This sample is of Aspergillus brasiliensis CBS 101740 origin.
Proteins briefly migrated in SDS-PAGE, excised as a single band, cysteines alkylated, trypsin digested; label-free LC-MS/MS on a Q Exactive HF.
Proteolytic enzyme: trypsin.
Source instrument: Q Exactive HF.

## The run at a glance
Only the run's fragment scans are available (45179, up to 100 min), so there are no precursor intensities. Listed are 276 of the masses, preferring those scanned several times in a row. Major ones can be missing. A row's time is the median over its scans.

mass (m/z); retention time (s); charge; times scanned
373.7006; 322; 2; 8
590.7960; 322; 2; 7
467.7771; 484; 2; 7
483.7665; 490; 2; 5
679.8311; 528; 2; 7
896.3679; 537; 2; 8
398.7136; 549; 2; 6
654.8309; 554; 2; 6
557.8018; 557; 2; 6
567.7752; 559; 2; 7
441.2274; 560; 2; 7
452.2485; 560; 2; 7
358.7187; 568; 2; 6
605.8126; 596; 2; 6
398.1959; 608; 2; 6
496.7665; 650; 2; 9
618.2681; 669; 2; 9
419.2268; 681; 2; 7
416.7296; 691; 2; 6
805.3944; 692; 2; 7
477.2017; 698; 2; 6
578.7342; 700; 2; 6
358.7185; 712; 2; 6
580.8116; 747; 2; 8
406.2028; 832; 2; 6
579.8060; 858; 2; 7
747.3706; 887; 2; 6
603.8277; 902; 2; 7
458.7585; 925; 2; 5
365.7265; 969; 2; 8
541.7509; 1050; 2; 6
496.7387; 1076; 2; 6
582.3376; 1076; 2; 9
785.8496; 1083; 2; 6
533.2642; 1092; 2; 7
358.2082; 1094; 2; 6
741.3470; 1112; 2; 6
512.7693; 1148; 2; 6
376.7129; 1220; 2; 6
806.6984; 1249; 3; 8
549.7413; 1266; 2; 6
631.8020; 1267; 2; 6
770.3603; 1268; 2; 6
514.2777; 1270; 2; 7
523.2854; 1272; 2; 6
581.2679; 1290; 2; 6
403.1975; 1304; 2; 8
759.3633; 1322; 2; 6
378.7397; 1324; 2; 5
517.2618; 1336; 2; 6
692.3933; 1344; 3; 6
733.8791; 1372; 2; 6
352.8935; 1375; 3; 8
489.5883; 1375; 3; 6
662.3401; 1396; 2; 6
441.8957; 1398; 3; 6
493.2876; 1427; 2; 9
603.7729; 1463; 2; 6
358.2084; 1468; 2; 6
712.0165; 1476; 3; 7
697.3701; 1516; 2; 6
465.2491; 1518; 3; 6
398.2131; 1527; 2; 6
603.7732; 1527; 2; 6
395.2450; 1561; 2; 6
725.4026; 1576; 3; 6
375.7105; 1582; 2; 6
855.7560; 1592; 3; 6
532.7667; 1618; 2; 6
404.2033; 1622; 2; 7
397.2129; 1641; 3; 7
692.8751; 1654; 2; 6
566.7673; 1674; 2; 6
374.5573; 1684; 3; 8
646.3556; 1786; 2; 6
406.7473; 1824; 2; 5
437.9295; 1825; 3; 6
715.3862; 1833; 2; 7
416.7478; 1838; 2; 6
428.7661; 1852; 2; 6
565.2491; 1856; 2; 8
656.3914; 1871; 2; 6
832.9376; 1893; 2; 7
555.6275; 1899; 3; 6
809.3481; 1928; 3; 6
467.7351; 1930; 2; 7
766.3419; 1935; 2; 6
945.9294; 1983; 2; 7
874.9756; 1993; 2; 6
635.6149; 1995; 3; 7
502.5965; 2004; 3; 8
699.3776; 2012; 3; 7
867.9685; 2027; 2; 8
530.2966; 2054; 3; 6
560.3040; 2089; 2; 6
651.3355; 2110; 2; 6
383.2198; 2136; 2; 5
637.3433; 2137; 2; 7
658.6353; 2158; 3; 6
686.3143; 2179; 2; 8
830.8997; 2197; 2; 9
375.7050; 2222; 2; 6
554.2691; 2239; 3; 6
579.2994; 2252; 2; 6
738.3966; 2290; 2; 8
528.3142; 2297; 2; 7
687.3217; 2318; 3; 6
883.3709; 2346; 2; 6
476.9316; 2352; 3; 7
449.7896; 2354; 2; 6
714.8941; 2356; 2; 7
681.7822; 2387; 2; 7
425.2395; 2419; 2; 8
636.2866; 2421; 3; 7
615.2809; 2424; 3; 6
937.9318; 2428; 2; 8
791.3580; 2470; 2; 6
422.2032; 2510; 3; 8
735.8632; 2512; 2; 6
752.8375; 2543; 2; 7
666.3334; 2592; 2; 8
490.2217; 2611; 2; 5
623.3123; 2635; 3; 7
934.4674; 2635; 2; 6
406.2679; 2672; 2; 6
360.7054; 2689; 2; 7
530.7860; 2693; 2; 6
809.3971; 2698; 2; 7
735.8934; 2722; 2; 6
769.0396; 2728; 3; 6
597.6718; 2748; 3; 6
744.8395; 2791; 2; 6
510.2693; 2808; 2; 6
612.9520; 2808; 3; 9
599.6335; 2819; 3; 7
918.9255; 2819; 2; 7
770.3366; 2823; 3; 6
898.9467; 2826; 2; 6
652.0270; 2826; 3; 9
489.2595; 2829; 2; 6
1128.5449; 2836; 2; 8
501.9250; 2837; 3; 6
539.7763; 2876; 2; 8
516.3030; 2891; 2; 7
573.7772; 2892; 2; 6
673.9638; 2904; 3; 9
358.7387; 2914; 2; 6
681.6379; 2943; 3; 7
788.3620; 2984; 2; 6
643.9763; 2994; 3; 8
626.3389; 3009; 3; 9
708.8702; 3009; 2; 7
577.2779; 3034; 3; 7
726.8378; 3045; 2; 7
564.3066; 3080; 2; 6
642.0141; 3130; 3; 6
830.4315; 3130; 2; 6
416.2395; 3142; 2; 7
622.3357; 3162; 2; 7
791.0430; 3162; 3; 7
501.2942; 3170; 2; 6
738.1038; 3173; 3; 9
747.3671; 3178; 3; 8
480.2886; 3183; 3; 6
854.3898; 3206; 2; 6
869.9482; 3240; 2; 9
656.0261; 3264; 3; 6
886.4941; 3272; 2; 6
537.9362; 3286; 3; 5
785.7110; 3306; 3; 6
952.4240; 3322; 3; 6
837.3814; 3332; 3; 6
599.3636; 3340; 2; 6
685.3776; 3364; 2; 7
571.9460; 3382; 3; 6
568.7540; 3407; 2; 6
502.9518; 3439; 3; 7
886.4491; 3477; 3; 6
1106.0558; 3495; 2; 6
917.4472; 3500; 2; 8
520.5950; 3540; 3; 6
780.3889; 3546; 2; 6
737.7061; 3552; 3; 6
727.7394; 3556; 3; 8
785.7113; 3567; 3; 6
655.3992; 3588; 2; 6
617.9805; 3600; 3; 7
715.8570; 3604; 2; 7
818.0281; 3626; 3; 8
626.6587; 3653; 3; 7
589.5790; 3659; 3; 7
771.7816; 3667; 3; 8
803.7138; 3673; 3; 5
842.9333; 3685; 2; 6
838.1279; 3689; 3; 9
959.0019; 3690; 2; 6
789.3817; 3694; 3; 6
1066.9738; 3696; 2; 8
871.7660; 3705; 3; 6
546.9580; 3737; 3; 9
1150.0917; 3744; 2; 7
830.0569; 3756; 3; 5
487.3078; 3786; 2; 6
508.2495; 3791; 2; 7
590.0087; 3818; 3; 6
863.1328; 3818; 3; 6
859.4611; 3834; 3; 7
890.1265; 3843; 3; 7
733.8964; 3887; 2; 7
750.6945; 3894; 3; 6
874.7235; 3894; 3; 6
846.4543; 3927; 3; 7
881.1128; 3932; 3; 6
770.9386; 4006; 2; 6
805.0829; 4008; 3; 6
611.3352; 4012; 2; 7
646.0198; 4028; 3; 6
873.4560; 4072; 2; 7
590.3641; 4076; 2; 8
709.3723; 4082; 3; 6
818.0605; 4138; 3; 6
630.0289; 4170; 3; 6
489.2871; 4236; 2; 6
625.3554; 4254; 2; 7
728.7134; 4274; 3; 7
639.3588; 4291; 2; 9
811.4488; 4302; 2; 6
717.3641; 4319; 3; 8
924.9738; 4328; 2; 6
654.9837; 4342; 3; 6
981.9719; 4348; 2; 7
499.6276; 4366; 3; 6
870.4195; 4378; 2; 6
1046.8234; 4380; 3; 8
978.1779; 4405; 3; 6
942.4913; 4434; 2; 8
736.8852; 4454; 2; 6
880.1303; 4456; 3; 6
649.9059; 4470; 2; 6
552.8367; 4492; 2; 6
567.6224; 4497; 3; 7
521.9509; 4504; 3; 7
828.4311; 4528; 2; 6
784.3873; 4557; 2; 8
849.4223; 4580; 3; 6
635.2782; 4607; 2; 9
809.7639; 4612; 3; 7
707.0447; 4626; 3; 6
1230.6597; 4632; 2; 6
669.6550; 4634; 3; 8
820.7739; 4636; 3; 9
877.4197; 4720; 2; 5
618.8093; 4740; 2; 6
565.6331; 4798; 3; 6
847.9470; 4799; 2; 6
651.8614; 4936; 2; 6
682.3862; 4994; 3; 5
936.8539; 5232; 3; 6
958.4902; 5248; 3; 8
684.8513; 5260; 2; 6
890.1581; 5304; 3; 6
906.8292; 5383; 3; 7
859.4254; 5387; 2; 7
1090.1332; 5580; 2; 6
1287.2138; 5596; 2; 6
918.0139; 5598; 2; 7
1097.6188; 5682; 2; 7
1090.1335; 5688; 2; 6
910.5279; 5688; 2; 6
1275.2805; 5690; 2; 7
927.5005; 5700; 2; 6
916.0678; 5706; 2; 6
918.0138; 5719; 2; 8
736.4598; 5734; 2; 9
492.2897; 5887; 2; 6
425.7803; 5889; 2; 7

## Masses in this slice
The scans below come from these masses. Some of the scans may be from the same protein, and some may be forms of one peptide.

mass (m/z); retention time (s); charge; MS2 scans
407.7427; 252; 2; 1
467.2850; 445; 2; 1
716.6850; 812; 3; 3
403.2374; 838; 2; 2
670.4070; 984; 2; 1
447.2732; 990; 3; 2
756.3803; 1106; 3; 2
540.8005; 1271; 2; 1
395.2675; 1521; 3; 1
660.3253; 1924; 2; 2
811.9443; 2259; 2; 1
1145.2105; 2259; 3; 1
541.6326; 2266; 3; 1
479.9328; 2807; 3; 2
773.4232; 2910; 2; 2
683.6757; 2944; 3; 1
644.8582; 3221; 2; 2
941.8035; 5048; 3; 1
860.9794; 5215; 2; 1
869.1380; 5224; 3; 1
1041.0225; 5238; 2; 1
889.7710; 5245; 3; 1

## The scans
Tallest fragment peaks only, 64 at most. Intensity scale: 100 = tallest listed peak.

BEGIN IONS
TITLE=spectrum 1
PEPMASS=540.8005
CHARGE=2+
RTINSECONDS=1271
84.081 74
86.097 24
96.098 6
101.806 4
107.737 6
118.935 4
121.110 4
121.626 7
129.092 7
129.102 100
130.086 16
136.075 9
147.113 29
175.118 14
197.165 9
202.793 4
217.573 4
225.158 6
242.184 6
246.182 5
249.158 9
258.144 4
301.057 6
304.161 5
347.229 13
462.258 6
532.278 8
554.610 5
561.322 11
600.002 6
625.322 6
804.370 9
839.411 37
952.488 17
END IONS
Ions assigned: 147.113 y1 +K; 246.182 y2 +V; 347.229 y3 +T; 462.258 y4 +D; 561.322 y5 +V; 839.411 y7 +YD; 952.488 y8 +L; 242.184 b2 +KL; 129.102 y1-H2O; 130.086 y1-NH3; 225.158 b2-NH3; 532.278 p-NH3^2; 84.081 immonium K-NH3; 86.097 immonium L/I; 136.075 immonium Y
Proposed peptide: KLYDVDTVK, probability 0.99
From: Large ribosomal subunit protein uL23 N-terminal domain-containing protein (ASPBRDRAFT_199197, A0A1L9UAS4)

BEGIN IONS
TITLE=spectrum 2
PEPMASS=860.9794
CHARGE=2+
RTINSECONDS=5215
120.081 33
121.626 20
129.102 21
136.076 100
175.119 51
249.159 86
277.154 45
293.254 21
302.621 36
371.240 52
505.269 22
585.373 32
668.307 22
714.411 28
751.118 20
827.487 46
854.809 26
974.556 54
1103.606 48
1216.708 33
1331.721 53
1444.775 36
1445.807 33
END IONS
Ions assigned: 175.119 y1 +R; 371.240 y3 +PV; 585.373 y5 +TL; 714.411 y6 +E; 827.487 y7 +L; 974.556 y8 +F; 1103.606 y9 +E; 1216.708 y10 +L; 1331.721 y11 +D; 277.154 b2 +IY; 505.269 b4 +ID; 249.159 a2; 120.081 immonium F; 136.076 immonium Y
Proposed peptide: IYIDLEFLETLPVR, probability 0.99
From: Pentafunctional AROM polypeptide (ASPBRDRAFT_506980, A0A1L9UP61)

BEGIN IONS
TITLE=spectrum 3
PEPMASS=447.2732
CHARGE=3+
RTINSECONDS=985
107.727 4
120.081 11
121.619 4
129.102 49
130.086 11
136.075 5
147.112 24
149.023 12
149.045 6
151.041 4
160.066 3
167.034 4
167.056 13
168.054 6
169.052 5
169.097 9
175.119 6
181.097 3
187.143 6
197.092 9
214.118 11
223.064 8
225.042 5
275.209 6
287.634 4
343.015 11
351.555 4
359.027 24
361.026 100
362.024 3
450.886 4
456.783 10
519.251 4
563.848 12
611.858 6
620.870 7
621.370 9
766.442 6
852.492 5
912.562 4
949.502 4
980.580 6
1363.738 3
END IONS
Ions assigned: 147.112 y1 +K; 275.209 y2 +K; 912.562 y8; 456.783 y8^2; 563.848 y10^2 +TL; 620.870 y11^2 +N; 214.118 b2 +VN; 129.102 y1-H2O; 130.086 y1-NH3; 611.858 y11-H2O^2; 197.092 b2-NH3; 621.370 y11^2 M+1
Proposed peptide: VNTLVRPDGLKK, probability 0.90
From: Large ribosomal subunit protein uL23 N-terminal domain-containing protein (ASPBRDRAFT_199197, A0A1L9UAS4)

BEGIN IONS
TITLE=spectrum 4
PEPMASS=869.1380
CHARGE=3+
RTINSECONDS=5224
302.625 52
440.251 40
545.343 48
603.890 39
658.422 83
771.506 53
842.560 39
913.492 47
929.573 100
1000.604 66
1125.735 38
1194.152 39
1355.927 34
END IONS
Ions assigned: 545.343 y5; 658.422 y6 +I; 771.506 y7 +I; 842.560 y8 +A; 929.573 y9 +S; 1000.604 y10 +A; 440.251 b4; 913.492 b9
Proposed peptide: PTLQTSTLAFLGGGNM(ox)ASAIISGLLR, probability 0.90
From: Pyrroline-5-carboxylate reductase (ASPBRDRAFT_196747, A0A1L9UHY9)

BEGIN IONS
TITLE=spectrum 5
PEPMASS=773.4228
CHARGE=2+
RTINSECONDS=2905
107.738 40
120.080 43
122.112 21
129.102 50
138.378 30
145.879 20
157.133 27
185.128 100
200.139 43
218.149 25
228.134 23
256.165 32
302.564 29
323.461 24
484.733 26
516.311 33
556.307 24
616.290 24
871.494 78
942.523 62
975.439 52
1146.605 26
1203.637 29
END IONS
Ions assigned: 218.149 y2 +AK; 516.311 y5 +NLA; 871.494 y9; 942.523 y10 +A; 1146.605 y12 +GF; 1203.637 y13 +G; 185.128 b2 +IA; 256.165 b3 +A; 129.102 y1-H2O; 200.139 y2-H2O; 157.133 a2; 228.134 internal IN; 120.080 immonium F
Proposed peptide: IAASGGFAGGQINLAAK, probability 0.99
From: Pentafunctional AROM polypeptide (ASPBRDRAFT_506980, A0A1L9UP61)

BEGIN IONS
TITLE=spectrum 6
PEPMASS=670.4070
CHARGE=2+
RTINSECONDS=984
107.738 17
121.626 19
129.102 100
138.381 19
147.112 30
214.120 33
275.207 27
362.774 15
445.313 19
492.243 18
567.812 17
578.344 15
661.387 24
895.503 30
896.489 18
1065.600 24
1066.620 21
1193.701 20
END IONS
The same neutral mass as scan 3, at another charge and at about the same time. Shared peaks include that scan's b2, y1 and y2.
Ions assigned: 147.112 y1 +K; 275.207 y2 +K; 445.313 y4 +GL; 214.120 b2 +VN; 895.503 b8; 1065.600 b10 +GL; 1193.701 b11 +K; 129.102 y1-H2O
Proposed peptide: VNTLVRPDGLKK, probability 0.90
From: Large ribosomal subunit protein uL23 N-terminal domain-containing protein (ASPBRDRAFT_199197, A0A1L9UAS4)

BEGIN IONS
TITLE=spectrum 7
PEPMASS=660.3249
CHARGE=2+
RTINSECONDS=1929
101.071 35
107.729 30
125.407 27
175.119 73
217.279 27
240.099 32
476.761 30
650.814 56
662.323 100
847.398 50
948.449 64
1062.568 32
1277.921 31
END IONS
Ions assigned: 175.119 y1 +R; 662.323 y5; 847.398 y7 +GQ; 948.449 y8 +T; 240.099 b2-H2O; 101.071 a1; 650.814 p-H2O^2
Proposed peptide: QELTGQPFQDR via the M+1 peak, probability 0.90
From: Nuclear localization protein (ASPBRDRAFT_521529, A0A1L9UQ70)

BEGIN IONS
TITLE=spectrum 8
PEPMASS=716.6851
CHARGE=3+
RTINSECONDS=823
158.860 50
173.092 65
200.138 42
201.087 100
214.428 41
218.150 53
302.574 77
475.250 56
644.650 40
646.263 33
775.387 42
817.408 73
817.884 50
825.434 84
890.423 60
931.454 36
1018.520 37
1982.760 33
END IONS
Ions assigned: 218.150 y2 +AK; 475.250 y5 +GEA; 775.387 y8 +TAQ; 890.423 y9 +D; 1018.520 y10 +K; 817.408 y16^2; 201.087 b2 +AE; 931.454 b9; 200.138 y2-H2O; 173.092 a2
Proposed peptide: AEEGKTSVEQAKDTAQGEAAK, probability 0.90
From: Uncharacterized protein (ASPBRDRAFT_121367, A0A1L9UNT1)

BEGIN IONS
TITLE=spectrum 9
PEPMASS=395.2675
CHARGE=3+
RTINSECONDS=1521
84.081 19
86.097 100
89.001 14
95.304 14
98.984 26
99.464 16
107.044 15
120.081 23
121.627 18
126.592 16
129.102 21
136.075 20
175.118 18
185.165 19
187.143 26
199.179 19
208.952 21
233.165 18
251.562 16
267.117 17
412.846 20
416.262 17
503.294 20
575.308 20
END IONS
Ions assigned: 175.118 y1 +R; 416.262 y4 +AIG; 503.294 y5 +S; 129.102 b2^2 +KK; 84.081 immonium K-NH3; 86.097 immonium L/I
Proposed peptide: KKVVLLSAIGR, probability 0.90
From: Pentafunctional AROM polypeptide (ASPBRDRAFT_506980, A0A1L9UP61)

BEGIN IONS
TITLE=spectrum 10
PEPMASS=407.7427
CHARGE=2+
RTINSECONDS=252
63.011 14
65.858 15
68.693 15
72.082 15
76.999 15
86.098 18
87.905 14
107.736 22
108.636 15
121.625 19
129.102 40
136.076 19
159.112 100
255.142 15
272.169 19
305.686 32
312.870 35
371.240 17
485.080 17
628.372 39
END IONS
Ions assigned: 272.169 y2 +PR; 371.240 y3 +V; 628.372 y5 +EK; 255.142 y2-NH3; 305.686 y5-H2O^2; 159.112 a2; 72.082 immonium V
Proposed peptide: SVEKVPR, probability 0.90
From: Pentafunctional AROM polypeptide (ASPBRDRAFT_506980, A0A1L9UP61)

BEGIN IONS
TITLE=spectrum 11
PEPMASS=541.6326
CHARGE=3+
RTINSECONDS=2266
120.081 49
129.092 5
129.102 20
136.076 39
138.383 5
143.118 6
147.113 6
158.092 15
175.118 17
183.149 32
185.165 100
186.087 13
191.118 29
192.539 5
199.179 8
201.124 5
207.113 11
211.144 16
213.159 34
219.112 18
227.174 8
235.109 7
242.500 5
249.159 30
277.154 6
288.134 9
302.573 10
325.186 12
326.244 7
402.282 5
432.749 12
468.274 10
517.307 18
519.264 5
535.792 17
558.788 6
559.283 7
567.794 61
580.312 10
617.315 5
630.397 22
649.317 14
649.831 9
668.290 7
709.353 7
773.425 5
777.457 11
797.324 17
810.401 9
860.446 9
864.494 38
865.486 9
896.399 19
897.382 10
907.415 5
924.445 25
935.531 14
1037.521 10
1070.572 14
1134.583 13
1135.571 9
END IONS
Ions assigned: 147.113 y1 +K; 580.312 y5; 709.353 y6 +E; 810.401 y7 +T; 924.445 y8 +N; 1037.521 y9 +L; 519.264 y9^2; 1134.583 y10 +P; 567.794 y10^2; 213.159 b2 +VI; 326.244 b3 +L; 129.102 y1-H2O; 860.446 y8-CH4SO; 907.415 y8-NH3; 535.792 y10-CH4SO^2; 558.788 y10-H2O^2; 559.283 y10-NH3^2; 185.165 a2; 325.186 internal PLN; 136.076 immonium Y
Proposed peptide: VILYPLNTESAM(ox)KK, probability 0.99
From: Large ribosomal subunit protein uL23 N-terminal domain-containing protein (ASPBRDRAFT_199197, A0A1L9UAS4)
Probable co-eluting peptide: FASFIDKVR [z=2] - 175.118 y1; 219.112 b2; 402.282 y3; 517.307 y4; 777.457 y6; 864.494 y7; 935.531 y8

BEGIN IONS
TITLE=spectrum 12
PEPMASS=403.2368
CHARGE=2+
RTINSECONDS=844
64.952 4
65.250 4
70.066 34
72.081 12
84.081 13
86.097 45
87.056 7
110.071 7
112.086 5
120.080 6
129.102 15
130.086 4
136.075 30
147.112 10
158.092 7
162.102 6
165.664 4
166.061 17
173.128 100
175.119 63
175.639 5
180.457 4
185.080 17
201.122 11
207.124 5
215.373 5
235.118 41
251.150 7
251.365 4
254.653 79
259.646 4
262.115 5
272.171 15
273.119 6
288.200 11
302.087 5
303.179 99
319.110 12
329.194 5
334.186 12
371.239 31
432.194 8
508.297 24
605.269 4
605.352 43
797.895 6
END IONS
Ions assigned: 175.119 y1 +R; 272.171 y2 +P; 371.239 y3 +V; 508.297 y4 +H; 254.653 y4^2; 605.352 y5 +P; 303.179 y5^2; 201.122 b2 +SI; 158.092 y1-NH3; 173.128 a2; 207.124 internal PH-CO; 235.118 internal PH; 334.186 internal PHV; 70.066 immonium P; 72.081 immonium V; 86.097 immonium L/I; 110.071 immonium H; 112.086 immonium R-NH3
Proposed peptide: SIPHVPR, probability 0.95
From: Large ribosomal subunit protein uL23 N-terminal domain-containing protein (ASPBRDRAFT_199197, A0A1L9UAS4)

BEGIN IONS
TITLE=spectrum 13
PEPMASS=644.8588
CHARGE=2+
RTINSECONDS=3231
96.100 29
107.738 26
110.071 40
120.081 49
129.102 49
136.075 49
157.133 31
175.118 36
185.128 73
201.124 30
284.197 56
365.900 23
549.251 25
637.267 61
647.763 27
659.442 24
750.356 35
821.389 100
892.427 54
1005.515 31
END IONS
Ions assigned: 175.118 y1 +R; 637.267 y6; 750.356 y7 +L; 821.389 y8 +A; 892.427 y9 +A; 1005.515 y10 +L; 185.128 b2 +AL; 284.197 b3 +V; 157.133 a2
Proposed peptide: ALVLAALGSGTC(cam)R, probability 0.99
From: Pentafunctional AROM polypeptide (ASPBRDRAFT_506980, A0A1L9UP61)

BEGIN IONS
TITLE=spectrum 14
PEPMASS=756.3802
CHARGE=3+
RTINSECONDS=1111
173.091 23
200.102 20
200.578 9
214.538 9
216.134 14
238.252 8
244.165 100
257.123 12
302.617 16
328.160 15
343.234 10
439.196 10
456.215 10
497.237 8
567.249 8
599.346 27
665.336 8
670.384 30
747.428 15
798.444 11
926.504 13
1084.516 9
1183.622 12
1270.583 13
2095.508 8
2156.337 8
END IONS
Ions assigned: 244.165 y2 +PK; 343.234 y3 +V; 599.346 y7; 670.384 y8 +A; 798.444 y9 +Q; 926.504 y10 +Q; 1183.622 y13 +GEA; 173.091 b2 +TA; 1084.516 b11; 1270.583 b13 +GE; 200.102 internal AQ; 216.134 internal SK; 257.123 internal QQ; 328.160 internal AQQ; 497.237 internal PEAAQ
Proposed peptide: TAESKPEAAQAGEAQQAGGAAVPK, probability 0.90
From: Uncharacterized protein (ASPBRDRAFT_121367, A0A1L9UNT1)

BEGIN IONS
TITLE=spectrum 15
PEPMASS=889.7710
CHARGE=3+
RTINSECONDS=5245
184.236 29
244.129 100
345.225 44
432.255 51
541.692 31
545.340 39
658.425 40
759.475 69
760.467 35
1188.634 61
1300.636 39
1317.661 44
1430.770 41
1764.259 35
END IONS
Ions assigned: 345.225 y3 +AVR; 432.255 y4 +S; 545.340 y5 +L; 658.425 y6 +I; 759.475 y7 +T; 1188.634 y11; 1317.661 y12 +E; 244.129 b3 +TAA; 1300.636 y12-NH3
Proposed peptide: TAAISSEEEFTALEDNAETILSAVR, probability 0.90
From: Pentafunctional AROM polypeptide (ASPBRDRAFT_506980, A0A1L9UP61)

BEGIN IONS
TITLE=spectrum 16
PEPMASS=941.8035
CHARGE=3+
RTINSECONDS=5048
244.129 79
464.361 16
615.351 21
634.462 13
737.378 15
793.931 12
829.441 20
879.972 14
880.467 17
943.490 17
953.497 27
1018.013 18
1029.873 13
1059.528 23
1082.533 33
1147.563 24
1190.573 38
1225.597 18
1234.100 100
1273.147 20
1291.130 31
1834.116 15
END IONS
Ions assigned: 615.351 y11^2; 737.378 y13^2 +ED; 793.931 y14^2 +L; 829.441 y15^2 +A; 879.972 y16^2 +T; 953.497 y17^2 +F; 1018.013 y18^2 +E; 1082.533 y19^2 +E; 1190.573 y21^2 +SE; 1234.100 y22^2 +S; 244.129 b3 +TAA; 1225.597 y22-NH3^2; 880.467 y16^2 M+1
Proposed peptide: TAAISSEEEFTALEDNAETILSAVRR, probability 0.90
From: Pentafunctional AROM polypeptide (ASPBRDRAFT_506980, A0A1L9UP61)

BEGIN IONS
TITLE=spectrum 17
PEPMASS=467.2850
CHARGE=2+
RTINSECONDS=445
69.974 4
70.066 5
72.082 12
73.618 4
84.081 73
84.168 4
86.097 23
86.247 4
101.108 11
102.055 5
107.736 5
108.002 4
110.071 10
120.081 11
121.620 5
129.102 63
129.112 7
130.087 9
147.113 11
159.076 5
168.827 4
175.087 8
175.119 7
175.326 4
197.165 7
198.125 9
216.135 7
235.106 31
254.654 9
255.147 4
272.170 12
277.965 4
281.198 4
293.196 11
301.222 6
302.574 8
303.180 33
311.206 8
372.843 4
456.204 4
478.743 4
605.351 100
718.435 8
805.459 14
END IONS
Compared with scan 12, the neutral mass is about 128.10 Da heavier. Shared peaks include scan 12's y1, y2, y4^2, y5 and y5^2.
Ions assigned: 175.119 y1 +R; 272.170 y2 +P; 254.654 y4^2 +HV; 605.351 y5 +P; 303.180 y5^2; 718.435 y6 +I; 805.459 y7 +S; 216.135 b2 +KS; 255.147 y2-NH3; 198.125 b2-H2O; 311.206 b3-H2O; 101.108 a1; 301.222 a3; 70.066 immonium P; 72.082 immonium V; 84.081 immonium K-NH3; 86.097 immonium L/I; 110.071 immonium H; 129.112 immonium R
Proposed peptide: KSIPHVPR, probability 0.99
From: Large ribosomal subunit protein uL23 N-terminal domain-containing protein (ASPBRDRAFT_199197, A0A1L9UAS4)

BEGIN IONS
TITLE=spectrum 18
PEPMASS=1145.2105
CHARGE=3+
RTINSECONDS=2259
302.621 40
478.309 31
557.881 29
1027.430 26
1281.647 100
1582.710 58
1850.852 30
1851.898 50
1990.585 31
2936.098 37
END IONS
Ions assigned: 1582.710 b14; 1851.898 b16 +LR
Proposed peptide: LVGYNTDWQGM(ox)TLSLRNAGVYGC(cam)SGDASAVVVG, probability 0.50; alternatively LVGYNTDW(ox)QGMTLSLRNAGVYGC(cam)SGDASAVVVG, probability 0.10
From: Pentafunctional AROM polypeptide (ASPBRDRAFT_506980, A0A1L9UP61), if the peptide is right

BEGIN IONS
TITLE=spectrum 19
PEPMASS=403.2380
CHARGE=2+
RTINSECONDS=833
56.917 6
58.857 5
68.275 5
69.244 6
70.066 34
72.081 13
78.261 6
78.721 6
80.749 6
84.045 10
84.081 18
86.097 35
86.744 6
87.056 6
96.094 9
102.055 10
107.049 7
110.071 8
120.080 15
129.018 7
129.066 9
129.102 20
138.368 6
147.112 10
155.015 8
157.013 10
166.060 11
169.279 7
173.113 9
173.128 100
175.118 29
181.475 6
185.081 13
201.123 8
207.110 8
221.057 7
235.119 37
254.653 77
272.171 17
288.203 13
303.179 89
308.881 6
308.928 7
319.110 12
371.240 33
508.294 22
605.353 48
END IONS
The same precursor as scan 12 and at about the same time. Recurring here: that scan's b2, y1, y2, y3, y4, y4^2, y5 and y5^2.
Ions assigned: 175.118 y1 +R; 272.171 y2 +P; 371.240 y3 +V; 508.294 y4 +H; 254.653 y4^2; 605.353 y5 +P; 303.179 y5^2; 201.123 b2 +SI; 173.128 a2; 235.119 internal PH; 70.066 immonium P; 72.081 immonium V; 86.097 immonium L/I; 110.071 immonium H
Proposed peptide: SIPHVPR, probability 0.98
From: Large ribosomal subunit protein uL23 N-terminal domain-containing protein (ASPBRDRAFT_199197, A0A1L9UAS4)

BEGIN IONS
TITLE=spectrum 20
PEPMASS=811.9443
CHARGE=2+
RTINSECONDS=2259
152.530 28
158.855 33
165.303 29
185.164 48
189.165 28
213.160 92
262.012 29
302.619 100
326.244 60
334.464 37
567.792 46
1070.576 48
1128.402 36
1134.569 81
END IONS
Same neutral mass as scan 11, at another charge and at about the same time. The peaks in common include that scan's b2, b3, y10 and y10^2.
Ions assigned: 1134.569 y10; 567.792 y10^2; 213.160 b2 +VI; 326.244 b3 +L; 185.164 a2
Proposed peptide: VILYPLNTESAM(ox)KK, probability 0.60
From: Large ribosomal subunit protein uL23 N-terminal domain-containing protein (ASPBRDRAFT_199197, A0A1L9UAS4), if the peptide is right

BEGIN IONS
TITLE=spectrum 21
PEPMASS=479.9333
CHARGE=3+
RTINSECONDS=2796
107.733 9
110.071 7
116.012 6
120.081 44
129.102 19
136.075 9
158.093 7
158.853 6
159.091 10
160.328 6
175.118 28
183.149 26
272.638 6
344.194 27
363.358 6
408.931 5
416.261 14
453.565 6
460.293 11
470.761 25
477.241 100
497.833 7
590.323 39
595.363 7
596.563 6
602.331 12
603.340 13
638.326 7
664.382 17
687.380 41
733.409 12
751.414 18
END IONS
Ions assigned: 175.118 y1 +R; 477.241 y4 +SQS; 590.323 y5 +I; 687.380 y6 +P; 344.194 y6^2; 460.293 b4; 664.382 b6 +FG; 751.414 b7 +S; 158.093 y1-NH3; 733.409 b7-H2O; 120.081 immonium F
Proposed peptide: KFAIFGSPISQSR, probability 0.99
From: Pentafunctional AROM polypeptide (ASPBRDRAFT_506980, A0A1L9UP61)

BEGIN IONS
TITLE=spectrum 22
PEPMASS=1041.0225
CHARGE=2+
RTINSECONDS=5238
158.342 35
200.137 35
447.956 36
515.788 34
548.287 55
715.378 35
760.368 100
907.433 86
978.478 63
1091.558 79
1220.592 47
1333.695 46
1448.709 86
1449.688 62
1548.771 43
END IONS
Ions assigned: 548.287 y4; 760.368 y6 +PD; 907.433 y7 +F; 978.478 y8 +A; 1091.558 y9 +I; 1220.592 y10 +E; 1333.695 y11 +L; 1448.709 y12 +D
Proposed peptide: SGIEFVDLEIAFPDEMLR, probability 0.90
From: Pentafunctional AROM polypeptide (ASPBRDRAFT_506980, A0A1L9UP61)

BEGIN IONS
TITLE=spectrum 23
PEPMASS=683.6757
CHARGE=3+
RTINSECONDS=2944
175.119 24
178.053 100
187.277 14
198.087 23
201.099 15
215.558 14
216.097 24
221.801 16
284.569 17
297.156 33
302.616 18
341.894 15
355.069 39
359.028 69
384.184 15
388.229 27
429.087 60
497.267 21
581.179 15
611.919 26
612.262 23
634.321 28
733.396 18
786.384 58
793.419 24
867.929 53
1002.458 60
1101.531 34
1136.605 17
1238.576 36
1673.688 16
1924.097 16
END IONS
Ions assigned: 175.119 y1 +R; 388.229 y3 +VN; 786.384 y6 +PWD; 1002.458 y8 +SE; 1101.531 y9 +V; 1238.576 y10 +H; 867.929 y15^2; 216.097 b2 +QS; 198.087 b2-H2O; 297.156 b3-H2O; 793.419 b8-H2O; 384.184 internal PATN; 497.267 internal PATNI
Proposed peptide: QSVPATNIHVSEPWDVNR, probability 0.90
From: Pyrroline-5-carboxylate reductase (ASPBRDRAFT_196747, A0A1L9UHY9)

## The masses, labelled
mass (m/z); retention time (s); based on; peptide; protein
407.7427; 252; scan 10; SVEKVPR; Pentafunctional AROM polypeptide (A0A1L9UP61)
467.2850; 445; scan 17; KSIPHVPR; Large ribosomal subunit protein uL23 N-terminal domain-containing protein (A0A1L9UAS4)
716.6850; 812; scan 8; AEEGKTSVEQAKDTAQGEAAK; Uncharacterized protein (A0A1L9UNT1)
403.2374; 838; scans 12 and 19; SIPHVPR; Large ribosomal subunit protein uL23 N-terminal domain-containing protein (A0A1L9UAS4)
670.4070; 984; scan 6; VNTLVRPDGLKK; Large ribosomal subunit protein uL23 N-terminal domain-containing protein (A0A1L9UAS4)
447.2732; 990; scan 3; VNTLVRPDGLKK; Large ribosomal subunit protein uL23 N-terminal domain-containing protein (A0A1L9UAS4)
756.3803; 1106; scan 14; TAESKPEAAQAGEAQQAGGAAVPK; Uncharacterized protein (A0A1L9UNT1)
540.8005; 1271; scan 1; KLYDVDTVK; Large ribosomal subunit protein uL23 N-terminal domain-containing protein (A0A1L9UAS4)
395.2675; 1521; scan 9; KKVVLLSAIGR; Pentafunctional AROM polypeptide (A0A1L9UP61)
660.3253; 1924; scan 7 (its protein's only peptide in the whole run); QELTGQPFQDR via the M+1 peak; Nuclear localization protein (A0A1L9UQ70) (rests on one peptide)
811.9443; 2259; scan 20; VILYPLNTESAM(ox)KK (uncertain); Large ribosomal subunit protein uL23 N-terminal domain-containing protein (A0A1L9UAS4), if the peptide is right
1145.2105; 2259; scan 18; LVGYNTDWQGM(ox)TLSLRNAGVYGC(cam)SGDASAVVVG (only a guess); Pentafunctional AROM polypeptide (A0A1L9UP61), if the peptide is right
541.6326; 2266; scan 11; VILYPLNTESAM(ox)KK; Large ribosomal subunit protein uL23 N-terminal domain-containing protein (A0A1L9UAS4)
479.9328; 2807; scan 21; KFAIFGSPISQSR; Pentafunctional AROM polypeptide (A0A1L9UP61)
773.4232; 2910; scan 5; IAASGGFAGGQINLAAK; Pentafunctional AROM polypeptide (A0A1L9UP61)
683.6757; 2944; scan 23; QSVPATNIHVSEPWDVNR; Pyrroline-5-carboxylate reductase (A0A1L9UHY9)
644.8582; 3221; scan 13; ALVLAALGSGTC(cam)R; Pentafunctional AROM polypeptide (A0A1L9UP61)
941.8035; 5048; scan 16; TAAISSEEEFTALEDNAETILSAVRR; Pentafunctional AROM polypeptide (A0A1L9UP61)
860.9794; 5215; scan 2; IYIDLEFLETLPVR; Pentafunctional AROM polypeptide (A0A1L9UP61)
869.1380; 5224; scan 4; PTLQTSTLAFLGGGNM(ox)ASAIISGLLR; Pyrroline-5-carboxylate reductase (A0A1L9UHY9)
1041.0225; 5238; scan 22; SGIEFVDLEIAFPDEMLR; Pentafunctional AROM polypeptide (A0A1L9UP61)
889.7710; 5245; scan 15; TAAISSEEEFTALEDNAETILSAVR; Pentafunctional AROM polypeptide (A0A1L9UP61)

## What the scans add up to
- Scans 1, 3, 6, 11, 12, 17 and 19: 5 peptides of Large ribosomal subunit protein uL23 N-terminal domain-containing protein (ASPBRDRAFT_199197, A0A1L9UAS4). These scans cover residues 60-67, 73-86 and 112-132 of its 154 residues. Scan 20 may belong here too.
- Scans 2, 5, 9, 10, 13, 15, 16, 21 and 22: 9 peptides of Pentafunctional AROM polypeptide (ASPBRDRAFT_506980, A0A1L9UP61). These scans cover residues 174-187, 199-224, 364-374, 422-434, 551-567, 1148-1165, 1293-1305 and 1516-1522 of its 1588 residues. Scan 18 may belong here too.
- Scans 4 and 23: 2 peptides of Pyrroline-5-carboxylate reductase (ASPBRDRAFT_196747, A0A1L9UHY9). These scans cover residues 586-629 of its 870 residues.
- Scans 8 and 14: 2 peptides of Uncharacterized protein (ASPBRDRAFT_121367, A0A1L9UNT1). These scans cover residues 495-539 of its 571 residues.